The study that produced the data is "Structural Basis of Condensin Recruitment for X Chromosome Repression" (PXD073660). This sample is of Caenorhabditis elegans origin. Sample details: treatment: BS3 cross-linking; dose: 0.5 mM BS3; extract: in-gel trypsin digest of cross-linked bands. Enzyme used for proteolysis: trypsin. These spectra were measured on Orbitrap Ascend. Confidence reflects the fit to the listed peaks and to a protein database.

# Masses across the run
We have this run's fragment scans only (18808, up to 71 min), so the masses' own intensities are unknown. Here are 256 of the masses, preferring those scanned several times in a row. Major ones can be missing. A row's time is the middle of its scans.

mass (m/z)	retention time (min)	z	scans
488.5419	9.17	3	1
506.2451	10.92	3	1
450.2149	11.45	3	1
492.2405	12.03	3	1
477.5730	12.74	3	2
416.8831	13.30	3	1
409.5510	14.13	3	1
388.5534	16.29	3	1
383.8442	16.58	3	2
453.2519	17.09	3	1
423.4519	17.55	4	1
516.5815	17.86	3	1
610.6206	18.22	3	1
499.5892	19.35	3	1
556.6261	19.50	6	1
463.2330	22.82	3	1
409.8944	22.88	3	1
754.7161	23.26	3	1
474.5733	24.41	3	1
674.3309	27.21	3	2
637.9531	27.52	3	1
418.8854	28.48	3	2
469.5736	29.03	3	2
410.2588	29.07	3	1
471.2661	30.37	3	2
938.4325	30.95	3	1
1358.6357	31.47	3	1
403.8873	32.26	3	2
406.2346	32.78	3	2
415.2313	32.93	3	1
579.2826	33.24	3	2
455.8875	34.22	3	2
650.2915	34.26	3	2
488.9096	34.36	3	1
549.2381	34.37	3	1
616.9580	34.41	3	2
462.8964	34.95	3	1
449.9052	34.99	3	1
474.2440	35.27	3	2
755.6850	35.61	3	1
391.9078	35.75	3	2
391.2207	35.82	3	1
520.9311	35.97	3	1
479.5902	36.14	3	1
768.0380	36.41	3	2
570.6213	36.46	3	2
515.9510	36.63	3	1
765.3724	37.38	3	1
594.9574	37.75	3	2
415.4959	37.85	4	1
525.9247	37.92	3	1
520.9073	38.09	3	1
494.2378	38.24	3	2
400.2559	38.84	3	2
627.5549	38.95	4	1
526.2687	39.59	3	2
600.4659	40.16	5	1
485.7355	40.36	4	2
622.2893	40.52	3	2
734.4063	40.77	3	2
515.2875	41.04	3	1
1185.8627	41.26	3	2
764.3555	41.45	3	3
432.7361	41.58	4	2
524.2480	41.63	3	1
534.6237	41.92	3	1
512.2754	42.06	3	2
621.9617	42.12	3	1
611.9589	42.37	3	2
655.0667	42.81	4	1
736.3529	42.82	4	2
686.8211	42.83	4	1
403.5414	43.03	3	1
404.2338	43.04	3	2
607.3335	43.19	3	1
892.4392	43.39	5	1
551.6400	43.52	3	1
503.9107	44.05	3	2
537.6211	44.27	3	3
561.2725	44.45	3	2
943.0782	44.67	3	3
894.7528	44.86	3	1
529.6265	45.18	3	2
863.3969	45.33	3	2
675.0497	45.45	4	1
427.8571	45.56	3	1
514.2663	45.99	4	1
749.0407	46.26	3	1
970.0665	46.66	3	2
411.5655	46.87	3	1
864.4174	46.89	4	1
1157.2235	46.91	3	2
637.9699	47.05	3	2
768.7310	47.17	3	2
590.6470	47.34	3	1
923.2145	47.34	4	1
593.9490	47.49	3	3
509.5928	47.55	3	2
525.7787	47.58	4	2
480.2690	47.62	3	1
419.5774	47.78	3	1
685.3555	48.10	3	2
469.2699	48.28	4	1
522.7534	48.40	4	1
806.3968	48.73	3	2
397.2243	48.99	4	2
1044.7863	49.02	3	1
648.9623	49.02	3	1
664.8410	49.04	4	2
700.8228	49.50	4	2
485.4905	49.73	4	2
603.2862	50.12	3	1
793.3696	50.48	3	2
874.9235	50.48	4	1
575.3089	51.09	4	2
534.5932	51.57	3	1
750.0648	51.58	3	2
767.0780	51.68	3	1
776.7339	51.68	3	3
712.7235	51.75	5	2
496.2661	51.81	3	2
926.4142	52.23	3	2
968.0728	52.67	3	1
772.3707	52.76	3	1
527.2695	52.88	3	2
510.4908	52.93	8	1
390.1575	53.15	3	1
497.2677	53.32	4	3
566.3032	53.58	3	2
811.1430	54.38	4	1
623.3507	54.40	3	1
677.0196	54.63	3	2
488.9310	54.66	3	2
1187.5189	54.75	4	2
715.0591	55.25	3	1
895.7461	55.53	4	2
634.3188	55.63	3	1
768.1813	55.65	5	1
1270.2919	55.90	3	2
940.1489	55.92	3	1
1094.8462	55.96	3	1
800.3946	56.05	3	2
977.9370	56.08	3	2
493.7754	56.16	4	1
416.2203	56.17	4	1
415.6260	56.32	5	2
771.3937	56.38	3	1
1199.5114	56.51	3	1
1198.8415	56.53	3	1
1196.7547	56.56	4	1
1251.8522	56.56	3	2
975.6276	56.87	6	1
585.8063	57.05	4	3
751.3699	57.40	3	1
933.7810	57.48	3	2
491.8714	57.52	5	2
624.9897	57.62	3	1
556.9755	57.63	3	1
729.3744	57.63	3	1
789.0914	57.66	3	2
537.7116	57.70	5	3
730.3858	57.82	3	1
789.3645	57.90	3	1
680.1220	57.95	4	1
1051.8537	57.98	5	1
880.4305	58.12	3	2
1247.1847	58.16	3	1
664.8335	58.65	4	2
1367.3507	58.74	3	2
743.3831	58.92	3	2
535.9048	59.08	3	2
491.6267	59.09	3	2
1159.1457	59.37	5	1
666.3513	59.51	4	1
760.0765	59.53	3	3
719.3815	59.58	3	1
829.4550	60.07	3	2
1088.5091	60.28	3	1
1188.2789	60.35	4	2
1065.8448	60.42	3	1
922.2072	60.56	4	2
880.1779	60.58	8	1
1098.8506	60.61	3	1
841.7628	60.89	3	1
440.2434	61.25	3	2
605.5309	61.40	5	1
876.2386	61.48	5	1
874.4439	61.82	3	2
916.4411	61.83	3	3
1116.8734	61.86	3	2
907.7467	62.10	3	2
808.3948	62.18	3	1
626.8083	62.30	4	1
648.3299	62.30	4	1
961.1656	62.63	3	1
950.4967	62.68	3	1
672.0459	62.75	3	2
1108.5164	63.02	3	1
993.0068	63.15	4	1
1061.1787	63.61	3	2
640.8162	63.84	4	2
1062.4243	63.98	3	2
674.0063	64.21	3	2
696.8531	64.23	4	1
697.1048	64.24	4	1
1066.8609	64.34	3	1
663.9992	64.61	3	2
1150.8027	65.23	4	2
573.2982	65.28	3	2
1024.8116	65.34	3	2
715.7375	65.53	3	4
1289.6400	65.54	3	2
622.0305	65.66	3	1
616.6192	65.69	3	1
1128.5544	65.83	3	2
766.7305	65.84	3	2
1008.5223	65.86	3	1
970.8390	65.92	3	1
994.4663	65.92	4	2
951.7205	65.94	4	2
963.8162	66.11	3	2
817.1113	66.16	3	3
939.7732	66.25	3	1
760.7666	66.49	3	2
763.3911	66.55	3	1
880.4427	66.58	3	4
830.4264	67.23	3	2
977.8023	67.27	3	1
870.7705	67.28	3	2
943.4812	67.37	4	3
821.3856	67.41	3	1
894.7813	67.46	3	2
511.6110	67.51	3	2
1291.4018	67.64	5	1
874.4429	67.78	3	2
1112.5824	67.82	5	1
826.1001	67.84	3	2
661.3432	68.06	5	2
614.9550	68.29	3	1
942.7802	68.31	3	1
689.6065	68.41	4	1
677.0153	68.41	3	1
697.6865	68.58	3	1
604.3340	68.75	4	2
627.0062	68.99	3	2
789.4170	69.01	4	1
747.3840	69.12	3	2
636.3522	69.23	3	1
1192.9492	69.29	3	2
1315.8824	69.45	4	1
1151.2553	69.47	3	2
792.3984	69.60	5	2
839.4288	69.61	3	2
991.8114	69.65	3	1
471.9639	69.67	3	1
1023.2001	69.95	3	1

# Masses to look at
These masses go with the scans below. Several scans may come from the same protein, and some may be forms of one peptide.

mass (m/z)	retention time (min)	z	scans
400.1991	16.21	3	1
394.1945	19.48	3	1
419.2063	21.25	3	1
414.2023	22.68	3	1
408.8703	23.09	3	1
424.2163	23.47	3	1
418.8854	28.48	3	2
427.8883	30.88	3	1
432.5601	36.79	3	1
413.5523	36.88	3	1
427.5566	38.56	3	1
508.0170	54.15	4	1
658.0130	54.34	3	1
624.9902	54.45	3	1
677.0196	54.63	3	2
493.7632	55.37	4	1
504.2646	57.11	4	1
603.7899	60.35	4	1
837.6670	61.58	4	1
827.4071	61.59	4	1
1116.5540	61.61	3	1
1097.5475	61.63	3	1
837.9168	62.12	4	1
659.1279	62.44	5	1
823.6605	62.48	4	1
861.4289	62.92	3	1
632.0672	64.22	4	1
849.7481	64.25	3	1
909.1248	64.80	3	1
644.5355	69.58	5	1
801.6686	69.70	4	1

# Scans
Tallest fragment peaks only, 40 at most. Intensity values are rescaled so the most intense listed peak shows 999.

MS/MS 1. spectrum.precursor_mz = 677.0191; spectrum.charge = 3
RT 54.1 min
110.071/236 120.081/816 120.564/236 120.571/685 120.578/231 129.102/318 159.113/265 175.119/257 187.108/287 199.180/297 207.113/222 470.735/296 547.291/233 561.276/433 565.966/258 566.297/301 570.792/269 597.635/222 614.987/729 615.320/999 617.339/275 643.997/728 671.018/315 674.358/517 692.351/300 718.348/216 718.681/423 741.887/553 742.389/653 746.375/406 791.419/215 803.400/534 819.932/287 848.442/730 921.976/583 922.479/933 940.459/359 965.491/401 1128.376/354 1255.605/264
Fragment matches: -
Suggested sequence: unknown

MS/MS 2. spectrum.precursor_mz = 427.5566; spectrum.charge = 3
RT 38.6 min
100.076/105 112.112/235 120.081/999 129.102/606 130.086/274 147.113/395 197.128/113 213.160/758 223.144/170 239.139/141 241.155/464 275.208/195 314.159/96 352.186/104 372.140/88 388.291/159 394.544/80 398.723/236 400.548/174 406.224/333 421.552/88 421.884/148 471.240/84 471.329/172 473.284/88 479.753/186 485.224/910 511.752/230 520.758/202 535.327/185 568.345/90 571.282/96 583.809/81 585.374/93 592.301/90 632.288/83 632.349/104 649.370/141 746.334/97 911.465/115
Fragment matches: 112.112 a(1), 120.081 Imm-F, 129.102 y(1)-18, 130.086 y(1)-17, 147.113 y(1), 213.160 a(2), 223.144 b(2)-18, 241.155 b(2), 275.208 y(2), 352.186 b(3)-18, 388.291 y(3), 398.723 y(6)^2, 406.224 precursor-64^3, 421.552 precursor-18^3, 421.884 precursor-17^3, 471.329 y(4)-64, 485.224 b(4), 511.752 y(8)-18^2, 520.758 y(8)^2, 535.327 y(4), 571.282 y(9)^2, 585.374 y(5)-64, 632.288 b(5), 632.349 y(5)-17, 649.370 y(5), 746.334 b(6), 911.465 y(7)
Suggested sequence: (+26)-ITEDFNM(ox)LKK, probability 0.90

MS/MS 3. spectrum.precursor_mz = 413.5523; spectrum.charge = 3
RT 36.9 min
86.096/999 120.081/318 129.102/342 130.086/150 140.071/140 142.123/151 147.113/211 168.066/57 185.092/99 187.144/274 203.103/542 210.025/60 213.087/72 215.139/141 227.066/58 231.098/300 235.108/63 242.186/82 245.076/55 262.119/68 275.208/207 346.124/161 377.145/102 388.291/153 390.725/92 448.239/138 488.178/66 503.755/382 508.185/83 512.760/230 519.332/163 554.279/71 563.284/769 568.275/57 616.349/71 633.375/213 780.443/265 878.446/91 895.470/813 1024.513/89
Compared with scan 2, this peptide measures about 42.01 Da lighter. Shared peaks include scan 2's y(1), y(2) and y(3).
Fragment matches: 86.096 Imm-L/I, 120.081 Imm-F, 129.102 y(1)-18, 130.086 y(1)-17, 147.113 y(1), 187.144 a(2), 203.103 int TE-28, 213.087 int TE-18, 215.139 b(2), 227.066 int ED-18, 231.098 int TE, 242.186 int LK, 245.076 int ED, 262.119 int FN, 275.208 y(2), 346.124 int TED, 377.145 int DFN, 388.291 y(3), 390.725 y(6)^2, 448.239 y(7)^2, 503.755 y(8)-18^2, 508.185 int DFNM, 512.760 y(8)^2, 519.332 y(4), 554.279 y(9)-18^2, 563.284 y(9)^2, 616.349 y(5)-17, 633.375 y(5), 780.443 y(6), 878.446 y(7)-17, 895.470 y(7), 1024.513 y(8)
Suggested sequence: ITEDFNMLKK, probability 0.99

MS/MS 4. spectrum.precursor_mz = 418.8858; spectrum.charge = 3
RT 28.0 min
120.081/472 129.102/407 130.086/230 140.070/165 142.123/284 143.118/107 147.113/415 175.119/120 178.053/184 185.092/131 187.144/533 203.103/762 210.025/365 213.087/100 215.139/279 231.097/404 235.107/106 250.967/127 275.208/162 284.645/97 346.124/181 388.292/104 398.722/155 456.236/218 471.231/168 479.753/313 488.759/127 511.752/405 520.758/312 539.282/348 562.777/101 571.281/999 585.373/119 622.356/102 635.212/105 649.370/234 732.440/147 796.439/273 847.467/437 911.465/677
Against scan 3, this peptide measures about 16.00 Da heavier. The peaks in common include scan 3's b(2), y(1), y(2) and y(3). Shifted by that mass, divided by the ion's charge: scan 3's y(5) to 649.370, y(6) to 796.439, y(6)^2 to 398.722, y(7) to 911.465, y(7)^2 to 456.236.
Fragment matches: 120.081 Imm-F, 129.102 y(1)-18, 130.086 y(1)-17, 147.113 y(1), 187.144 a(2), 203.103 int TE-28, 213.087 int TE-18, 215.139 b(2), 231.097 int TE, 275.208 y(2), 346.124 int TED, 388.292 y(3), 398.722 y(6)^2, 456.236 y(7)^2, 488.759 y(8)-64^2, 511.752 y(8)-18^2, 520.758 y(8)^2, 539.282 y(9)-64^2, 571.281 y(9)^2, 585.373 y(5)-64, 649.370 y(5), 732.440 y(6)-64, 796.439 y(6), 847.467 y(7)-64, 911.465 y(7)
Suggested sequence: ITEDFNM(ox)LKK, probability 0.99

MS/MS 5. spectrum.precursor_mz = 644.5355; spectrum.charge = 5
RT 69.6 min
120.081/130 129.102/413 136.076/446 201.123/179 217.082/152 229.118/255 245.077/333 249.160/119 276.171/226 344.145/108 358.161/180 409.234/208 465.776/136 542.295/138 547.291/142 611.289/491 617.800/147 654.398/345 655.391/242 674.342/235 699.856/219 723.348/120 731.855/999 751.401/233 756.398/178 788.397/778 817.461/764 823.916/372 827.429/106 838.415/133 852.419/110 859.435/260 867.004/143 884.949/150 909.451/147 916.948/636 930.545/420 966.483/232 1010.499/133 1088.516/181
Fragment matches: 120.081 Imm-F, 129.102 y(1)-18, 136.076 Imm-Y, 201.123 int LS, 217.082 int DE-28, 229.118 int LD, 245.077 int DE, 276.171 b(2), 344.145 int DEV, 358.161 int LDE, 409.234 b(7)^2, 465.776 b(8)^2, 542.295 int PAPLY, 547.291 y(5)-64, 611.289 y(5), 617.800 y(11)^2, 654.398 b(6), 674.342 y(12)^2, 699.856 y(13)-64^2, 723.348 y(13)-17^2, 731.855 y(13)^2, 751.401 b(13)^2, 756.398 y(14)-64^2, 788.397 y(14)^2, 817.461 b(7), 823.916 y(15)^2, 838.415 y(7), 859.435 y(16)^2, 884.949 y(17)-64^2, 909.451 y(8), 916.948 y(17)^2, 930.545 b(8), 966.483 y(18)^2, 1010.499 y(9), 1088.516 y(20)^2
Suggested sequence: FKPAPLYILDEVDAALDLSHTANIGM(ox)M(ox)IK, probability 0.99

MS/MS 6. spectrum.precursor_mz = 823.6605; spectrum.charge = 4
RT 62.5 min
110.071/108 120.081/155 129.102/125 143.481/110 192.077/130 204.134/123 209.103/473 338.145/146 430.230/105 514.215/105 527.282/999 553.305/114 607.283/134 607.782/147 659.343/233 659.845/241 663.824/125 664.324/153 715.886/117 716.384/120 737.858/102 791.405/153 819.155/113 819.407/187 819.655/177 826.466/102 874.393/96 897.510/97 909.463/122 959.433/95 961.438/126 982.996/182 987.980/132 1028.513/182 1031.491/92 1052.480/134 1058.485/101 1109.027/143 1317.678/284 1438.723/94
Fragment matches: 110.071 Imm-H, 120.081 Imm-F, 129.102 y(1)-18, 204.134 y(2), 209.103 b(2), 338.145 b(3), 430.230 y(4), 527.282 y(5), 553.305 y(11)^2, 607.283 b(11)^2, 607.782 b(11)^2 isotope, 659.343 y(13)^2, 659.845 y(13)^2 isotope, 663.824 b(12)^2, 664.324 b(12)^2 isotope, 715.886 y(14)^2, 716.384 y(14)^2 isotope, 819.155 precursor-17^4, 819.407 precursor-17^4 isotope, 819.655 precursor-17^4 2nd isotope, 826.466 y(8), 874.393 b(15)^2, 897.510 y(9), 909.463 y(17)^2, 982.996 y(18)^2, 1317.678 y(13)
Suggested sequence: AHESVNKDFGQIFNC(cam)LLPDAHASLVPPEGK as its M+1 isotope, probability 0.85

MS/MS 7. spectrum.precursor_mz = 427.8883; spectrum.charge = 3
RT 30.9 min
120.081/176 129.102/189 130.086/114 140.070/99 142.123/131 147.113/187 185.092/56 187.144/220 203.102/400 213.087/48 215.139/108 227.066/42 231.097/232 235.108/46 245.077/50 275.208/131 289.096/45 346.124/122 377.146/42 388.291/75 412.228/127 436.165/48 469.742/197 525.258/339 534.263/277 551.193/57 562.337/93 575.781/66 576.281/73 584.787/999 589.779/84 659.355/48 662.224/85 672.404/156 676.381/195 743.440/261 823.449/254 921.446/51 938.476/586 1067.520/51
Fragment matches: -
Suggested sequence: no reliable match

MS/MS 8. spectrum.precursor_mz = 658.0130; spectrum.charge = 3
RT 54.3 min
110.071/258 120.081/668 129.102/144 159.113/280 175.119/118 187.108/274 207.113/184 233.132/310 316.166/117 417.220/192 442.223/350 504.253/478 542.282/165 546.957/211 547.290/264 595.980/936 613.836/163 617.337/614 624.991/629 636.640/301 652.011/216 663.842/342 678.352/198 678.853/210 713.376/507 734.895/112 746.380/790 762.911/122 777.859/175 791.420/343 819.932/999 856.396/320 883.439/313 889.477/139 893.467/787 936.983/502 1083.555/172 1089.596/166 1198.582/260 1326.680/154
Fragment matches: 110.071 Imm-H, 120.081 Imm-F, 159.113 a(2), 175.119 y(1), 187.108 b(2), 316.166 b(3)-18, 417.220 y(4), 442.223 y(8)^2, 504.253 y(5), 542.282 y(10)^2, 546.957 y(16)^3, 547.290 b(6), 595.980 y(17)^3, 613.836 b(12)^2, 617.337 y(6), 624.991 y(18)^3, 652.011 precursor-18^3, 663.842 y(12)^2, 678.352 b(13)^2, 678.853 b(13)^2 isotope, 713.376 y(13)^2, 734.895 b(14)^2, 746.380 y(7), 762.911 y(14)^2, 791.420 y(15)^2, 819.932 y(16)^2, 883.439 y(8), 889.477 b(9), 893.467 y(17)^2, 936.983 y(18)^2, 1083.555 y(10), 1089.596 b(11), 1198.582 y(11), 1326.680 y(12)
Suggested sequence: VSFGGVVKDSLHELSGGQR, probability 0.99

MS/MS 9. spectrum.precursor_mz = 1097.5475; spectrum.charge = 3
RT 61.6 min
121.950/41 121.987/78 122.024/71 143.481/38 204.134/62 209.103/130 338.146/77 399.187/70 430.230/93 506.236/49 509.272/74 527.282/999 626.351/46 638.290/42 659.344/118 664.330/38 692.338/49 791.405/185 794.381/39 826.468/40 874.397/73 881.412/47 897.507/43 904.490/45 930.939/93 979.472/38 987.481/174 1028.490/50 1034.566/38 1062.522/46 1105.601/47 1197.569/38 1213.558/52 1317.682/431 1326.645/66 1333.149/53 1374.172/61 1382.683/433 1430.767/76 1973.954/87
Fragment matches: 204.134 y(2), 209.103 b(2), 338.146 b(3), 430.230 y(4), 506.236 b(5)-18, 509.272 y(5)-18, 527.282 y(5), 626.351 y(6), 638.290 b(6), 659.344 y(13)^2, 794.381 b(14)^2, 826.468 y(8), 874.397 b(15)^2, 881.412 b(8), 897.507 y(9), 930.939 b(16)^2, 987.481 b(17)^2, 1034.566 y(10), 1105.601 y(11), 1197.569 b(21)^2, 1213.558 b(11), 1317.682 y(13), 1326.645 b(12), 1333.149 b(24)^2, 1374.172 b(25)-17^2, 1382.683 b(25)^2, 1430.767 y(14), 1973.954 b(17)
Suggested sequence: AHESVNKDFGQIFNC(cam)LLPDAHASLVPPEGK, probability 0.99

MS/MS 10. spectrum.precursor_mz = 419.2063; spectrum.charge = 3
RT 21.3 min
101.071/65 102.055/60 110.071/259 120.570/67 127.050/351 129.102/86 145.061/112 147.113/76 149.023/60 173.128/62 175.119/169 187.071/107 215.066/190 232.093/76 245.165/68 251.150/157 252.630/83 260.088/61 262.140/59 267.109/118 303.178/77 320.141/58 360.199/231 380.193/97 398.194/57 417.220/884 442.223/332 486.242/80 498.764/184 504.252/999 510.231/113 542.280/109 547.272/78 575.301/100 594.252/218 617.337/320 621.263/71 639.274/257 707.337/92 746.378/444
Relative to scan 8, this peptide measures about 716.42 Da lighter. Recurring here: that scan's y(1), y(4), y(5), y(6), y(7), y(8)^2 and y(10)^2. Shifted by that mass, divided by the ion's charge: scan 8's b(13)^2 to 320.141 (b(5)^2 here).
Fragment matches: 101.071 Imm-Q, 102.055 Imm-E, 110.071 Imm-H, 145.061 a(1), 175.119 y(1), 232.093 a(2), 251.150 int LH, 252.630 y(5)^2, 260.088 b(2), 267.109 int HE, 303.178 y(2), 320.141 b(5)^2, 360.199 y(3), 380.193 int LHE, 417.220 y(4), 442.223 y(8)^2, 486.242 y(5)-18, 498.764 y(9)^2, 504.252 y(5), 510.231 b(4), 542.280 y(10)^2, 617.337 y(6), 621.263 b(5)-18, 639.274 b(5), 746.378 y(7)
Suggested sequence: (cam)-DSLHELSGGQR, probability 0.80 / D(cam)SLHELSGGQR, probability 0.10
The peaks do not settle the modification site.

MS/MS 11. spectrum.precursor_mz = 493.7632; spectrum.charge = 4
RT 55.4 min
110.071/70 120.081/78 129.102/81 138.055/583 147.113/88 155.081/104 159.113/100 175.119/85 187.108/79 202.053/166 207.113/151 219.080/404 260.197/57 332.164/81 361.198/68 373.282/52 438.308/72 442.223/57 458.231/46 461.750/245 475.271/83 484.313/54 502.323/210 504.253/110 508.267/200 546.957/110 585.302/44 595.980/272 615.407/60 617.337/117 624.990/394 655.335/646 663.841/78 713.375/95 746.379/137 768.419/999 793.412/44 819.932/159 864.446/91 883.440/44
The same neutral mass as scan 8, in a different charge state. Shared peaks include that scan's y(8), y(8)^2, y(12)^2, y(13)^2, y(16)^2, y(16)^3, y(17)^3 and y(18)^3.
Fragment matches: 110.071 Imm-H, 120.081 Imm-F, 159.113 a(2), 175.119 y(1), 187.108 b(2), 442.223 y(8)^2, 504.253 y(5), 546.957 y(16)^3, 595.980 y(17)^3, 617.337 y(6), 624.990 y(18)^3, 655.335 y(12)-17^2, 663.841 y(12)^2, 713.375 y(13)^2, 746.379 y(7), 819.932 y(16)^2, 883.440 y(8)
Suggested sequence: VSFGGVVKDSLHELSGGQR, probability 0.99

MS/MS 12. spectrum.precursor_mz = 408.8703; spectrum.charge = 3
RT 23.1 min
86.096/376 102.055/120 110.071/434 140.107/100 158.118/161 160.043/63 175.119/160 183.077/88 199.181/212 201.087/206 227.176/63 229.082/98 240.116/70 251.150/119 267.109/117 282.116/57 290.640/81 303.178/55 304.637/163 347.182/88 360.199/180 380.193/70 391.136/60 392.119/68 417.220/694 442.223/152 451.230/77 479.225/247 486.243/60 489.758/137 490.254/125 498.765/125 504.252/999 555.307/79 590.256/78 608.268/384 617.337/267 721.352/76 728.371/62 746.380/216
Compared with scan 8, this peptide measures about 747.43 Da lighter. Shared peaks include scan 8's y(1), y(4), y(5), y(6), y(7) and y(8)^2. Moved by the same mass, divided by the ion's charge: that scan's b(12)^2 to 240.116 (b(4)^2 here), b(13)^2 to 304.637 (b(5)^2 here).
Fragment matches: 86.096 Imm-L/I, 102.055 Imm-E, 110.071 Imm-H, 175.119 y(1), 201.087 a(2), 229.082 b(2), 240.116 b(4)^2, 251.150 int LH, 267.109 int HE, 303.178 y(2), 304.637 b(5)^2, 360.199 y(3), 380.193 int LHE, 417.220 y(4), 442.223 y(8)^2, 451.230 a(4), 479.225 b(4), 486.243 y(5)-18, 489.758 y(9)-18^2, 490.254 y(9)-17^2, 498.765 y(9)^2, 504.252 y(5), 590.256 b(5)-18, 608.268 b(5), 617.337 y(6), 721.352 b(6), 728.371 y(7)-18, 746.380 y(7)
Suggested sequence: (+26)-DSLHELSGGQR, probability 0.90

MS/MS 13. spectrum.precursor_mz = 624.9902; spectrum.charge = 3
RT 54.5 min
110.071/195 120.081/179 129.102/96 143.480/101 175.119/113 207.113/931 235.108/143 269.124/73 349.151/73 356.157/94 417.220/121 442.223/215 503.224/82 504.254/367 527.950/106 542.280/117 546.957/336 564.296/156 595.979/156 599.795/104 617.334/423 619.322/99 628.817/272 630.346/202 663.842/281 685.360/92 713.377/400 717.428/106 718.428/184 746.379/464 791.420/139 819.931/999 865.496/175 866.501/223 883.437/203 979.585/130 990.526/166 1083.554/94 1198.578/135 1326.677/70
Relative to scan 8, the neutral mass is about 99.07 Da lighter. Recurring here: scan 8's y(11), y(12), y(12)^2, y(13)^2, y(15)^2, y(16)^2, y(16)^3 and y(17)^3. Shifted by that mass, divided by the ion's charge: scan 8's b(11) to 990.526 (b(10) here), b(12)^2 to 564.296 (b(11)^2 here), b(13)^2 to 628.817 (b(12)^2 here), b(14)^2 to 685.360 (b(13)^2 here).
Fragment matches: 110.071 Imm-H, 120.081 Imm-F, 175.119 y(1), 207.113 a(2), 235.108 b(2), 349.151 b(4), 417.220 y(4), 442.223 y(8)^2, 504.254 y(5), 527.950 y(15)^3, 542.280 y(10)^2, 546.957 y(16)^3, 564.296 b(11)^2, 595.979 y(17)^3, 599.795 y(11)^2, 617.334 y(6), 628.817 b(12)^2, 663.842 y(12)^2, 685.360 b(13)^2, 713.377 y(13)^2, 746.379 y(7), 791.420 y(15)^2, 819.931 y(16)^2, 883.437 y(8), 990.526 b(10), 1083.554 y(10), 1198.578 y(11), 1326.677 y(12)
Suggested sequence: SFGGVVKDSLHELSGGQR, probability 0.99

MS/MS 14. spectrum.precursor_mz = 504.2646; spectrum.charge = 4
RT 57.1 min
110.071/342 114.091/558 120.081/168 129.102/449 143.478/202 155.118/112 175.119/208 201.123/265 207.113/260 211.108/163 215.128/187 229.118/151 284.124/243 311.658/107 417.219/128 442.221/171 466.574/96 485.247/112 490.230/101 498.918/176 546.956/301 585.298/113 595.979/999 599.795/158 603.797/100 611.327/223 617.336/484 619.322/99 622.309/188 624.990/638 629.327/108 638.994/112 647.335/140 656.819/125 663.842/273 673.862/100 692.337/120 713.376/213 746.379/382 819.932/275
Compared with scan 11, the neutral mass is about 42.01 Da heavier. Recurring here: scan 11's y(7), y(8)^2, y(12)^2, y(13)^2, y(16)^2, y(16)^3, y(17)^3 and y(18)^3. Moved by the same mass: scan 11's b(2) to 229.118.
Fragment matches: 110.071 Imm-H, 114.091 a(1), 120.081 Imm-F, 175.119 y(1), 201.123 a(2), 211.108 b(2)-18, 229.118 b(2), 417.219 y(4), 442.221 y(8)^2, 466.574 b(13)^3, 490.230 b(5), 546.956 y(16)^3, 595.979 y(17)^3, 599.795 y(11)^2, 617.336 y(6), 624.990 y(18)^3, 663.842 y(12)^2, 713.376 y(13)^2, 746.379 y(7), 819.932 y(16)^2
Suggested sequence: (ac)-VSFGGVVKDSLHELSGGQR, probability 0.80

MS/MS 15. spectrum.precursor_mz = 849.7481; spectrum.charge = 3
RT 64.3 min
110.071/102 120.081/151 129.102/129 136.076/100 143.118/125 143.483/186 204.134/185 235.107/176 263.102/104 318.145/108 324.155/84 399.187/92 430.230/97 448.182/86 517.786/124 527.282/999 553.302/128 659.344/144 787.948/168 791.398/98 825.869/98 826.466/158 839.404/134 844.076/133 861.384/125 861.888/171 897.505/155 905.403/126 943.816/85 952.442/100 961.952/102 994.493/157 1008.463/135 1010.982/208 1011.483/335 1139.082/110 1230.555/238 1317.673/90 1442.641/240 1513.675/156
Fragment matches: -
Suggested sequence: unidentified

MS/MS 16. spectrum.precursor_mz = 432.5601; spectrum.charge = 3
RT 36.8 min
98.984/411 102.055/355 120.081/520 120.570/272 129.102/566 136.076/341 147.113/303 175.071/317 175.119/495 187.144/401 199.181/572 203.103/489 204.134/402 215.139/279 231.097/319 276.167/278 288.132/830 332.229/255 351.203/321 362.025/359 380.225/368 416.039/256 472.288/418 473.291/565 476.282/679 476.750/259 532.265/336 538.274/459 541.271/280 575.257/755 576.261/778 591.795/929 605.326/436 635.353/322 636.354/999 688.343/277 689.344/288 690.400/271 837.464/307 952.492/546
Against scan 3, the neutral mass is about 57.02 Da heavier. Shared peaks include that scan's b(2) and y(1). Moved by the same mass, divided by the ion's charge: that scan's y(2) to 332.229, y(5) to 690.400, y(6) to 837.464, y(7) to 952.492, y(7)^2 to 476.750.
Fragment matches: 102.055 Imm-E, 120.081 Imm-F, 129.102 y(1)-18, 147.113 y(1), 187.144 a(2), 215.139 b(2), 332.229 y(2), 476.750 y(7)^2, 532.265 y(8)-18^2, 541.271 y(8)^2, 591.795 y(9)^2, 690.400 y(5), 837.464 y(6), 952.492 y(7)
Suggested sequence: ITEDFNMLK(cam)K, probability 0.70

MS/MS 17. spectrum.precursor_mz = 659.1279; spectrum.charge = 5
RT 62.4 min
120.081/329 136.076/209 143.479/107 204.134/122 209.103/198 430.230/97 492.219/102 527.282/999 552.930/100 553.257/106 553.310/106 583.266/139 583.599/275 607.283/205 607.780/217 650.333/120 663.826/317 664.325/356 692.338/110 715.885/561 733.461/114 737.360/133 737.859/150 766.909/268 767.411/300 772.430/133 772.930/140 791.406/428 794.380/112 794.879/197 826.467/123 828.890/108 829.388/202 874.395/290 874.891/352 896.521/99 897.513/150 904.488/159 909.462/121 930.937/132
Fragment matches: 120.081 Imm-F, 204.134 y(2), 209.103 b(2), 430.230 y(4), 492.219 int PDAHA, 527.282 y(5), 583.266 b(15)^3, 583.599 b(15)^3 isotope, 607.283 b(11)^2, 607.780 b(11)^2 isotope, 650.333 y(13)-18^2, 663.826 b(12)^2, 664.325 b(12)^2 isotope, 715.885 y(14)^2, 737.360 b(13)^2, 737.859 b(13)^2 isotope, 772.430 y(15)^2, 772.930 y(15)^2 isotope, 794.380 b(14)^2, 794.879 b(14)^2 isotope, 826.467 y(8), 874.395 b(15)^2, 874.891 b(15)^2 isotope, 909.462 y(17)^2, 930.937 b(16)^2
Suggested sequence: AHESVNKDFGQIFNC(cam)LLPDAHASLVPPEGK as its M+1 isotope, probability 0.35 / AHESVN(deam)KDFGQIFNC(cam)LLPDAHASLVPPEGK, probability 0.30 / AHESVNKDFGQ(deam)IFNC(cam)LLPDAHASLVPPEGK, probability 0.10 / AHESVNKDFGQIFN(deam)C(cam)LLPDAHASLVPPEGK, probability 0.05

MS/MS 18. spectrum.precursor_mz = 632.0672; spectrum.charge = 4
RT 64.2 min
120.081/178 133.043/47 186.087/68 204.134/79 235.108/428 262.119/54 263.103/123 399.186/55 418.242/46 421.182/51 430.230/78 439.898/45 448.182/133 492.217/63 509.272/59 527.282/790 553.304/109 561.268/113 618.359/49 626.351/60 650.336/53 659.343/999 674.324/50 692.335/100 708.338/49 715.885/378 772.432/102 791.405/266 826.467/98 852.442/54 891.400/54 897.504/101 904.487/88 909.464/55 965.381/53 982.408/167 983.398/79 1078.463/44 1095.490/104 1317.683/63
Against scan 9, the neutral mass is about 765.38 Da lighter. Shared peaks include that scan's y(2), y(4), y(5), y(6), y(8), y(9), y(13) and y(13)^2. Shifted by that mass: scan 9's b(11) to 448.182 (b(4) here), b(12) to 561.268 (b(5) here).
Fragment matches: 120.081 Imm-F, 133.043 Imm-C(cam), 186.087 int GQ, 204.134 y(2), 235.108 a(2), 262.119 int FN, 263.103 b(2), 421.182 int PDAH, 430.230 y(4), 439.898 y(13)^3, 448.182 b(4), 492.217 int PDAHA, 509.272 y(5)-18, 527.282 y(5), 553.304 y(11)^2, 561.268 b(5), 626.351 y(6), 650.336 y(13)-18^2, 659.343 y(13)^2, 708.338 b(6), 715.885 y(14)^2, 772.432 y(15)^2, 826.467 y(8), 852.442 y(16)^2, 897.504 y(9), 909.464 y(17)^2, 965.381 b(8)-17, 982.408 b(8), 1078.463 b(9)-17, 1095.490 b(9), 1317.683 y(13)
Suggested sequence: DFGQIFNC(cam)LLPDAHASLVPPEGK, probability 0.99

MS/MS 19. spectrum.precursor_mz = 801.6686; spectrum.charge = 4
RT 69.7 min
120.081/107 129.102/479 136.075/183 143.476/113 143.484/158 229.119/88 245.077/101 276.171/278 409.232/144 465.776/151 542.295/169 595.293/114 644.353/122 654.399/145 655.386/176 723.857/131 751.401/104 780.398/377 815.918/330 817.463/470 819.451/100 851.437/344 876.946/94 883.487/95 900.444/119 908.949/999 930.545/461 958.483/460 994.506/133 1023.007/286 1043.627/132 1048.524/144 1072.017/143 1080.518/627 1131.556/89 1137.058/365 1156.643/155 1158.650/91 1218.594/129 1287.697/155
Fragment matches: 120.081 Imm-F, 129.102 y(1)-18, 136.075 Imm-Y, 229.119 int LD, 245.077 int DE, 276.171 b(2), 409.232 b(7)^2, 465.776 b(8)^2, 542.295 int PAPLY, 595.293 y(5), 644.353 b(11)^2, 654.399 b(6), 723.857 y(13)^2, 751.401 b(13)^2, 780.398 y(14)^2, 815.918 y(15)^2, 817.463 b(7), 851.437 y(16)^2, 876.946 y(17)-64^2, 900.444 y(17)-17^2, 908.949 y(17)^2, 930.545 b(8), 958.483 y(18)^2, 994.506 y(9), 1023.007 y(19)^2, 1043.627 b(9), 1048.524 y(20)-64^2, 1080.518 y(20)^2, 1131.556 y(10), 1137.058 y(21)^2, 1158.650 b(10), 1218.594 y(11), 1287.697 b(11)
Suggested sequence: FKPAPLYILDEVDAALDLSHTANIGMM(ox)IK as its M+1 isotope, probability 0.55 / FKPAPLYILDEVDAALDLSHTANIGM(ox)MIK as its M+1 isotope, probability 0.45
The peaks do not settle the modification site.

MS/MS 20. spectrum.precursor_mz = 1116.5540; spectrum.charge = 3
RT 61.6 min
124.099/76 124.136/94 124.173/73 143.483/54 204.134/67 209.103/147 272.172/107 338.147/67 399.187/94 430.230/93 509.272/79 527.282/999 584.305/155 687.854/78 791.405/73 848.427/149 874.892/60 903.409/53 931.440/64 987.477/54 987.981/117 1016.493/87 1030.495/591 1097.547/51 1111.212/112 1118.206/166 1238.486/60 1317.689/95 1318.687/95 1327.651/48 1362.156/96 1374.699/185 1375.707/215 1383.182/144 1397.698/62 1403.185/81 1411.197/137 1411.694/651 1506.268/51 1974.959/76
Fragment matches: 204.134 y(2), 209.103 b(2), 338.147 b(3), 430.230 y(4), 509.272 y(5)-18, 527.282 y(5), 687.854 y(13)^2, 987.477 b(17)^2, 987.981 b(17)^2 isotope, 1374.699 y(13), 1375.707 y(13) isotope, 1411.197 b(25)^2
Suggested sequence: AHESVNKDFGQIFNC(cam)LLPDAH(cam)ASLVPPEGK, probability 0.25 / AHESVNKDFGQIFNC(cam)LLPD(cam)AHASLVPPEGK, probability 0.10
The peaks do not settle the modification site.

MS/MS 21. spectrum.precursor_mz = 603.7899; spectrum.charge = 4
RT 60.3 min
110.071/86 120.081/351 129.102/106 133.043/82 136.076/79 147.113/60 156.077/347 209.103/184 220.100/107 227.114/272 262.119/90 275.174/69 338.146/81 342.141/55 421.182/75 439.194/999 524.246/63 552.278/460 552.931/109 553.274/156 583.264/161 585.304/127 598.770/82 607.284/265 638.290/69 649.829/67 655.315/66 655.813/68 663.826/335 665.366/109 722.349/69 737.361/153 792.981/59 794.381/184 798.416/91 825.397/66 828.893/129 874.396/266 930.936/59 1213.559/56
Compared with scan 9, this peptide measures about 878.49 Da lighter. Shared peaks include scan 9's b(2), b(3), b(6), b(11), b(14)^2, b(15)^2 and b(16)^2. Moved by the same mass, divided by the ion's charge: scan 9's y(10) to 156.077 (y(1) here), y(11) to 227.114 (y(2) here), y(13) to 439.194 (y(4) here), y(13)^2 to 220.100 (y(4)^2 here), y(14) to 552.278 (y(5) here).
Fragment matches: 110.071 Imm-H, 120.081 Imm-F, 133.043 Imm-C(cam), 156.077 y(1), 209.103 b(2), 220.100 y(4)^2, 227.114 y(2), 262.119 int FN, 338.146 b(3), 342.141 y(3), 421.182 y(4)-18, 439.194 y(4), 524.246 b(5), 552.278 y(5), 583.264 b(15)^3, 598.770 b(11)-17^2, 607.284 b(11)^2, 638.290 b(6), 655.315 b(12)-17^2, 655.813 y(11)-17^2, 663.826 b(12)^2, 665.366 y(6), 737.361 b(13)^2, 794.381 b(14)^2, 825.397 y(7), 874.396 b(15)^2, 930.936 b(16)^2, 1213.559 b(11)
Suggested sequence: AHESVNKDFGQIFNC(cam)LLPDAH, probability 0.99

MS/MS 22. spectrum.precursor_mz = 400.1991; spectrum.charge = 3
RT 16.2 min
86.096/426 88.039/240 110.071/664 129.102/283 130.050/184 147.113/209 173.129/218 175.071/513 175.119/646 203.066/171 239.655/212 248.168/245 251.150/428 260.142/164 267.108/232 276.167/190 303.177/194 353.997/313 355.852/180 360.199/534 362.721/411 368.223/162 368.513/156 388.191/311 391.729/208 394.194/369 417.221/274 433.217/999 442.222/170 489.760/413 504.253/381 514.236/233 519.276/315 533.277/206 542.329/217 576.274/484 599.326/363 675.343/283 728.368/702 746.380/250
Compared with scan 12, this peptide measures about 26.01 Da lighter. Recurring here: scan 12's y(1), y(2), y(3), y(4), y(5), y(7) and y(8)^2. Moved by the same mass: that scan's b(2) to 203.066.
Fragment matches: 86.096 Imm-L/I, 88.039 a(1), 110.071 Imm-H, 175.071 a(2), 175.119 y(1), 203.066 b(2), 251.150 int LH, 267.108 int HE, 303.177 y(2), 360.199 y(3), 394.194 precursor-18^3, 417.221 y(4), 433.217 y(8)-18^2, 442.222 y(8)^2, 489.760 y(9)-18^2, 504.253 y(5), 533.277 y(10)-18^2, 599.326 y(6)-18, 728.368 y(7)-18, 746.380 y(7)
Suggested sequence: DSLHELSGGQR, probability 0.99

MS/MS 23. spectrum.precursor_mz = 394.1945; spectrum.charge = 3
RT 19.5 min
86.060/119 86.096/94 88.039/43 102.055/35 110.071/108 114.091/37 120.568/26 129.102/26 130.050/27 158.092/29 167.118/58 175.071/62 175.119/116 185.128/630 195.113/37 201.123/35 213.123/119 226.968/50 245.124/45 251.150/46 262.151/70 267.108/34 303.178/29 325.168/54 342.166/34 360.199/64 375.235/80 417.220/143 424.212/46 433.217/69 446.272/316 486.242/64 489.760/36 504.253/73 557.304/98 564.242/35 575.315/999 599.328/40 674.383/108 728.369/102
Fragment matches: 86.096 Imm-L/I, 88.039 a(1), 102.055 Imm-E, 110.071 Imm-H, 158.092 y(1)-17, 175.071 a(2), 175.119 y(1), 303.178 y(2), 360.199 y(3), 417.220 y(4), 424.212 y(8)-18^2, 433.217 y(8)^2, 486.242 y(5), 489.760 y(9)^2, 564.242 b(5)-18, 599.328 y(6), 728.369 y(7)
Suggested sequence: DSLHELS(-h2o)GGQR, probability 0.45 / DSLHE(-h2o)LSGGQR, probability 0.35
The peaks do not settle the modification site.

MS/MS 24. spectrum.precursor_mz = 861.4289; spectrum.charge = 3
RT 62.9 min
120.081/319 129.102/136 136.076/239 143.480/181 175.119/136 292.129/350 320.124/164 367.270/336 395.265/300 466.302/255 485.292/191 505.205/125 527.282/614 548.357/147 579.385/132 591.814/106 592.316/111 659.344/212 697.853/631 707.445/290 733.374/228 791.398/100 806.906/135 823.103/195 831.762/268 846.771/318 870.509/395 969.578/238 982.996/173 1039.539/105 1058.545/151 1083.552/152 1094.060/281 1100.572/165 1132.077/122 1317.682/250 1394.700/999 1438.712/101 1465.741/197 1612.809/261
Fragment matches: 120.081 Imm-F, 129.102 y(1)-18, 292.129 a(2), 320.124 b(2), 505.205 b(4), 527.282 y(5), 659.344 y(13)^2, 982.996 y(18)^2, 1039.539 y(19)^2, 1132.077 y(21)^2, 1317.682 y(13)
Suggested sequence: D(cam)FGQIFNC(cam)LLPDAHASLVPPEGK, probability 0.30 / (cam)-DFGQIFNC(cam)LLPDAHASLVPPEGK, probability 0.05
The peaks do not settle the modification site.

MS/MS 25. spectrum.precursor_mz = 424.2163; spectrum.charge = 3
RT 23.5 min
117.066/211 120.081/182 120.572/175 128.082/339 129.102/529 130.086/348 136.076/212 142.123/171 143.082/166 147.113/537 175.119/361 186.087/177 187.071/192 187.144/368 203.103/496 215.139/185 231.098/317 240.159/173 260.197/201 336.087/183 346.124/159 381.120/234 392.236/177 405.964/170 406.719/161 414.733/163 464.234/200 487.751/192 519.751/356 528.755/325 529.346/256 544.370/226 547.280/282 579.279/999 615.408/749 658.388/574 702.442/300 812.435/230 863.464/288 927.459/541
Relative to scan 3, the neutral mass is about 31.99 Da heavier. Shared peaks include scan 3's b(2) and y(1). Shifted by that mass, divided by the ion's charge: scan 3's y(6) to 812.435, y(6)^2 to 406.719, y(7) to 927.459, y(7)^2 to 464.234, y(8)^2 to 528.755.
Fragment matches: 120.081 Imm-F, 129.102 y(1)-18, 130.086 y(1)-17, 147.113 y(1), 187.144 a(2), 215.139 b(2), 346.124 int TED, 406.719 y(6)^2, 464.234 y(7)^2, 519.751 y(8)-18^2, 528.755 y(8)^2, 579.279 y(9)^2, 812.435 y(6), 927.459 y(7)
Suggested sequence: ITEDFNM(diox)LKK, probability 0.90

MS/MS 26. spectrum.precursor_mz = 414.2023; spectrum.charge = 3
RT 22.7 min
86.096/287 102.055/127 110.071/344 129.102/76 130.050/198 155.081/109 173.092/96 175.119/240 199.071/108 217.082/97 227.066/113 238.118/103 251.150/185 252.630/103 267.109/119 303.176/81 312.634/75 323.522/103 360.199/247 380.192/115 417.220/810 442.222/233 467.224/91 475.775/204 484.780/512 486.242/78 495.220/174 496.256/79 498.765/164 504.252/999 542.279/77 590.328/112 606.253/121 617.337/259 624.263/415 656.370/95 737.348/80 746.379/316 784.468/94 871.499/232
Relative to scan 22, the neutral mass is about 42.01 Da heavier. The peaks in common include scan 22's y(1), y(2), y(3), y(4), y(5), y(7) and y(8)^2.
Fragment matches: 86.096 Imm-L/I, 102.055 Imm-E, 110.071 Imm-H, 130.050 a(1), 175.119 y(1), 217.082 a(2), 227.066 b(2)-18, 251.150 int LH, 252.630 y(5)^2, 267.109 int HE, 303.176 y(2), 312.634 b(5)^2, 360.199 y(3), 380.192 int LHE, 417.220 y(4), 442.222 y(8)^2, 467.224 a(4), 486.242 y(5)-18, 495.220 b(4), 498.765 y(9)^2, 504.252 y(5), 542.279 y(10)^2, 606.253 b(5)-18, 617.337 y(6), 624.263 b(5), 737.348 b(6), 746.379 y(7)
Suggested sequence: (ac)-DSLHELSGGQR, probability 0.90

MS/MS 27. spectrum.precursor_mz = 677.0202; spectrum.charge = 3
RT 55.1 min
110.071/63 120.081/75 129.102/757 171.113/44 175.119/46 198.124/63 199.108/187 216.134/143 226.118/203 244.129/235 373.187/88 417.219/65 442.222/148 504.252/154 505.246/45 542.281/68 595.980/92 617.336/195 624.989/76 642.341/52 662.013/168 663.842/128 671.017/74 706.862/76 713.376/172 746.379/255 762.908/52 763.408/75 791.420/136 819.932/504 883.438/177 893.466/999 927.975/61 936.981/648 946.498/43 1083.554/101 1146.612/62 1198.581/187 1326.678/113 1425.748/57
Against scan 11, the neutral mass is about 57.02 Da heavier. Shared peaks include that scan's y(7), y(8), y(8)^2, y(12)^2, y(13)^2, y(16)^2, y(17)^3 and y(18)^3. Moved by the same mass: scan 11's b(2) to 244.129.
Fragment matches: 110.071 Imm-H, 120.081 Imm-F, 129.102 a(1), 175.119 y(1), 216.134 a(2), 226.118 b(2)-18, 244.129 b(2), 373.187 b(3)-18, 417.219 y(4), 442.222 y(8)^2, 504.252 y(5), 542.281 y(10)^2, 595.980 y(17)^3, 617.336 y(6), 624.989 y(18)^3, 642.341 b(12)^2, 663.842 y(12)^2, 671.017 precursor-18^3, 706.862 b(13)^2, 713.376 y(13)^2, 746.379 y(7), 762.908 y(14)^2, 763.408 b(14)^2, 791.420 y(15)^2, 819.932 y(16)^2, 883.438 y(8), 893.466 y(17)^2, 927.975 b(18)^2, 936.981 y(18)^2, 946.498 b(9), 1083.554 y(10), 1146.612 b(11), 1198.581 y(11), 1326.678 y(12), 1425.748 y(13)
Suggested sequence: (cam)-VSFGGVVKDSLHELSGGQR, probability 0.80

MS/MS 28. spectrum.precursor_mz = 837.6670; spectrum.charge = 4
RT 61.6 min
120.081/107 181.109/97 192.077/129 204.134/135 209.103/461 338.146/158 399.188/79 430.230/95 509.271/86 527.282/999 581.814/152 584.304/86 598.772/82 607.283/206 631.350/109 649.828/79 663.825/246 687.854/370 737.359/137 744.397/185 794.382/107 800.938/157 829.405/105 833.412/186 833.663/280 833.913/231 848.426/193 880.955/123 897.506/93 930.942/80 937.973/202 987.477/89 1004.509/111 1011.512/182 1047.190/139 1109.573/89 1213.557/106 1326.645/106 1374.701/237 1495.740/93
Fragment matches: 120.081 Imm-F, 181.109 a(2), 204.134 y(2), 209.103 b(2), 338.146 b(3), 430.230 y(4), 509.271 y(5)-18, 527.282 y(5), 581.814 y(11)^2, 598.772 b(11)-17^2, 607.283 b(11)^2, 663.825 b(12)^2, 687.854 y(13)^2, 737.359 b(13)^2, 744.397 y(14)^2, 794.382 b(14)^2, 800.938 y(15)^2, 833.412 precursor-17^4, 833.663 precursor-17^4 isotope, 833.913 precursor-17^4 2nd isotope, 880.955 y(16)^2, 897.506 y(9), 930.942 b(16)^2, 937.973 y(17)^2, 987.477 b(17)^2, 1011.512 y(18)^2, 1047.190 y(28)^3, 1213.557 b(11), 1326.645 b(12), 1374.701 y(13)
Suggested sequence: AHESVNKDFGQIFNC(cam)LLPDAH(cam)ASLVPPEGK, probability 0.35

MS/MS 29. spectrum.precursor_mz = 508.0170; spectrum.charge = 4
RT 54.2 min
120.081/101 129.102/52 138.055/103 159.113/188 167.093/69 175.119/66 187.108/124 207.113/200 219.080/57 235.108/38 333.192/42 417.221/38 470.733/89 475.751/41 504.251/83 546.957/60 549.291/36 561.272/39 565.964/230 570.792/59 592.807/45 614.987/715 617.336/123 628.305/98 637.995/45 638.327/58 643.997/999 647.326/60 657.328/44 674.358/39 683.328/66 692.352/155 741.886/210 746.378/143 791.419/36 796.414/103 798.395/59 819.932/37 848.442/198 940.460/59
Compared with scan 11, this peptide measures about 57.02 Da heavier. The peaks in common include that scan's b(2), y(1), y(5), y(6) and y(7). Shifted by that mass, divided by the ion's charge: scan 11's y(8) to 940.460, y(8)^2 to 470.733, y(12)^2 to 692.352, y(13)^2 to 741.886, y(16)^2 to 848.442.
Fragment matches: 120.081 Imm-F, 159.113 a(2), 175.119 y(1), 187.108 b(2), 207.113 int SF-28, 235.108 int SF, 417.221 y(4), 470.733 y(8)^2, 504.251 y(5), 546.957 y(15)^3, 565.964 y(16)^3, 570.792 y(10)^2, 614.987 y(17)^3, 617.336 y(6), 628.305 y(11)^2, 643.997 y(18)^3, 692.352 y(12)^2, 741.886 y(13)^2, 746.378 y(7), 791.419 y(14)^2, 819.932 y(15)^2, 848.442 y(16)^2, 940.460 y(8)
Suggested sequence: VSFGGVVKDSLH(cam)ELSGGQR, probability 0.75

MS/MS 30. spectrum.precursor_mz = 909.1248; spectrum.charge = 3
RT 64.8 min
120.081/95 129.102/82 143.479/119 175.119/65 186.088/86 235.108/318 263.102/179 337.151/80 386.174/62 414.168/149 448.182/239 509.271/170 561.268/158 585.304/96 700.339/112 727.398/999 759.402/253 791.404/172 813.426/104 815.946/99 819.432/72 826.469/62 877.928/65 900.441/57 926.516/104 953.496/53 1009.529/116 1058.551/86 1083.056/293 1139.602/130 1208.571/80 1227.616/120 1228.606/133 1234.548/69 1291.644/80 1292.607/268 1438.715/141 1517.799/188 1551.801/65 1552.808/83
Against scan 18, this peptide measures about 200.11 Da heavier. The peaks in common include that scan's b(2), b(4) and b(5). Moved by the same mass, divided by the ion's charge: scan 18's y(5) to 727.398 (y(7) here), y(6) to 826.469 (y(8) here), y(13) to 1517.799 (y(15) here), y(13)^2 to 759.402 (y(15)^2 here), y(14)^2 to 815.946 (y(16)^2 here).
Fragment matches: 120.081 Imm-F, 186.088 int GQ, 235.108 a(2), 263.102 b(2), 448.182 b(4), 509.271 int PPEGK, 561.268 b(5), 727.398 y(7), 759.402 y(15)^2, 815.946 y(16)^2, 826.469 y(8), 1009.529 y(19)^2, 1083.056 y(20)^2, 1139.602 y(21)^2, 1208.571 b(10), 1517.799 y(15)
Suggested sequence: DFGQIFNC(cam)LLPDAHASLVPPEGKTV, probability 0.90

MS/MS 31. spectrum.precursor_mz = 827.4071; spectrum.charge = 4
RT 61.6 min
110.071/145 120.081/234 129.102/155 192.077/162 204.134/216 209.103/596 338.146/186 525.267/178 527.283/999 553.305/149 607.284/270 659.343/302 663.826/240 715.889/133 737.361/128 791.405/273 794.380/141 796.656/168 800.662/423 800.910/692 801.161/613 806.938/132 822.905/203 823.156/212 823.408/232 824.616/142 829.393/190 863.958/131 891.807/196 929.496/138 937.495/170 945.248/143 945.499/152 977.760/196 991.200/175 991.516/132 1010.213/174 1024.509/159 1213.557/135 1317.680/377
Fragment matches: -
Suggested sequence: no reliable match

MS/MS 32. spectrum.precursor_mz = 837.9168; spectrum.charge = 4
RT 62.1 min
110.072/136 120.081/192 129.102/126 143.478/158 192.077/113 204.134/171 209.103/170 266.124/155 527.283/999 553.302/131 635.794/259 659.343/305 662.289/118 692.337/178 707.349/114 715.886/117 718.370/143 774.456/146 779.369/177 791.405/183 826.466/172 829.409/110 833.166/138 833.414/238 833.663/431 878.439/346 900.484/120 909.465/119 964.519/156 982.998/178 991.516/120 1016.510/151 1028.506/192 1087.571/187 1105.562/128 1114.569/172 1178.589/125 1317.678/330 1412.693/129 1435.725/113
Fragment matches: 110.072 Imm-H, 120.081 Imm-F, 129.102 y(1)-18, 204.134 y(2), 209.103 b(2), 527.283 y(5), 553.302 y(11)^2, 659.343 y(13)^2, 715.886 y(14)^2, 826.466 y(8), 833.414 precursor-18^4, 833.663 precursor-17^4, 909.465 y(17)^2, 982.998 y(18)^2, 1317.678 y(13)
Suggested sequence: AHESVNK(cm)DFGQIFNC(cam)LLPDAHASLVPPEGK, probability 0.35

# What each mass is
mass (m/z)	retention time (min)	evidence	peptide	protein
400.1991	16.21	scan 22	DSLHELSGGQR	mix-1
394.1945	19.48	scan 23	DSLHELS(-h2o)GGQR (site uncertain)	mix-1
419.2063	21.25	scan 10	(cam)-DSLHELSGGQR (site uncertain)	mix-1
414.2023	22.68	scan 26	(ac)-DSLHELSGGQR	mix-1
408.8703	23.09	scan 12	(+26)-DSLHELSGGQR	mix-1
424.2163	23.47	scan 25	ITEDFNM(diox)LKK	mix-1
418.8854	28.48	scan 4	ITEDFNM(ox)LKK	mix-1
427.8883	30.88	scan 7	unknown	-
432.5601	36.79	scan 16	ITEDFNMLK(cam)K (uncertain)	mix-1, if the peptide is right
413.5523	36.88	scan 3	ITEDFNMLKK	mix-1
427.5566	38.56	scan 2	(+26)-ITEDFNM(ox)LKK	mix-1
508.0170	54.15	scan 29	VSFGGVVKDSLH(cam)ELSGGQR (uncertain)	mix-1, if the peptide is right
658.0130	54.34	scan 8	VSFGGVVKDSLHELSGGQR	mix-1
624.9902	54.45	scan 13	SFGGVVKDSLHELSGGQR	mix-1
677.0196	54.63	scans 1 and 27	(cam)-VSFGGVVKDSLHELSGGQR (uncertain)	mix-1, if the peptide is right
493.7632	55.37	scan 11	VSFGGVVKDSLHELSGGQR	mix-1
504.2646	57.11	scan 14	(ac)-VSFGGVVKDSLHELSGGQR (uncertain)	mix-1, if the peptide is right
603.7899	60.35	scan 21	AHESVNKDFGQIFNC(cam)LLPDAH	mix-1
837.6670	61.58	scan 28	AHESVNKDFGQIFNC(cam)LLPDAH(cam)ASLVPPEGK (only a guess)	mix-1, if the peptide is right
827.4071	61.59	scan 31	unknown	-
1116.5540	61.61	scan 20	AHESVNKDFGQIFNC(cam)LLPDAH(cam)ASLVPPEGK (only a guess)	mix-1, if the peptide is right
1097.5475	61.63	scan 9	AHESVNKDFGQIFNC(cam)LLPDAHASLVPPEGK	mix-1
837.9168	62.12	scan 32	AHESVNK(cm)DFGQIFNC(cam)LLPDAHASLVPPEGK (only a guess)	mix-1, if the peptide is right
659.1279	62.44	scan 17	AHESVNKDFGQIFNC(cam)LLPDAHASLVPPEGK as its M+1 isotope (modification uncertain)	mix-1
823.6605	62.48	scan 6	AHESVNKDFGQIFNC(cam)LLPDAHASLVPPEGK as its M+1 isotope	mix-1
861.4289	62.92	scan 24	D(cam)FGQIFNC(cam)LLPDAHASLVPPEGK (only a guess)	mix-1, if the peptide is right
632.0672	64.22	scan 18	DFGQIFNC(cam)LLPDAHASLVPPEGK	mix-1
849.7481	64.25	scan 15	unknown	-
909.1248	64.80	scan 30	DFGQIFNC(cam)LLPDAHASLVPPEGKTV	mix-1
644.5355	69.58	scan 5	FKPAPLYILDEVDAALDLSHTANIGM(ox)M(ox)IK	mix-1
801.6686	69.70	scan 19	FKPAPLYILDEVDAALDLSHTANIGMM(ox)IK as its M+1 isotope (site uncertain)	mix-1

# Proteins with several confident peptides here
- Scans 2, 3, 4, 5, 6, 8, 9, 10, 11, 12, 13, 17, 18, 19, 21, 22, 23, 25, 26 and 30: 9 peptides of Mitotic chromosome and X-chromosome-associated protein mix-1 (mix-1, Q09591). These scans cover residues 1023-1032, 1048-1079, 1087-1105 and 1119-1147 of its 1244 residues. Scans 14, 16, 20, 24, 27, 28, 29 and 32 may belong here too.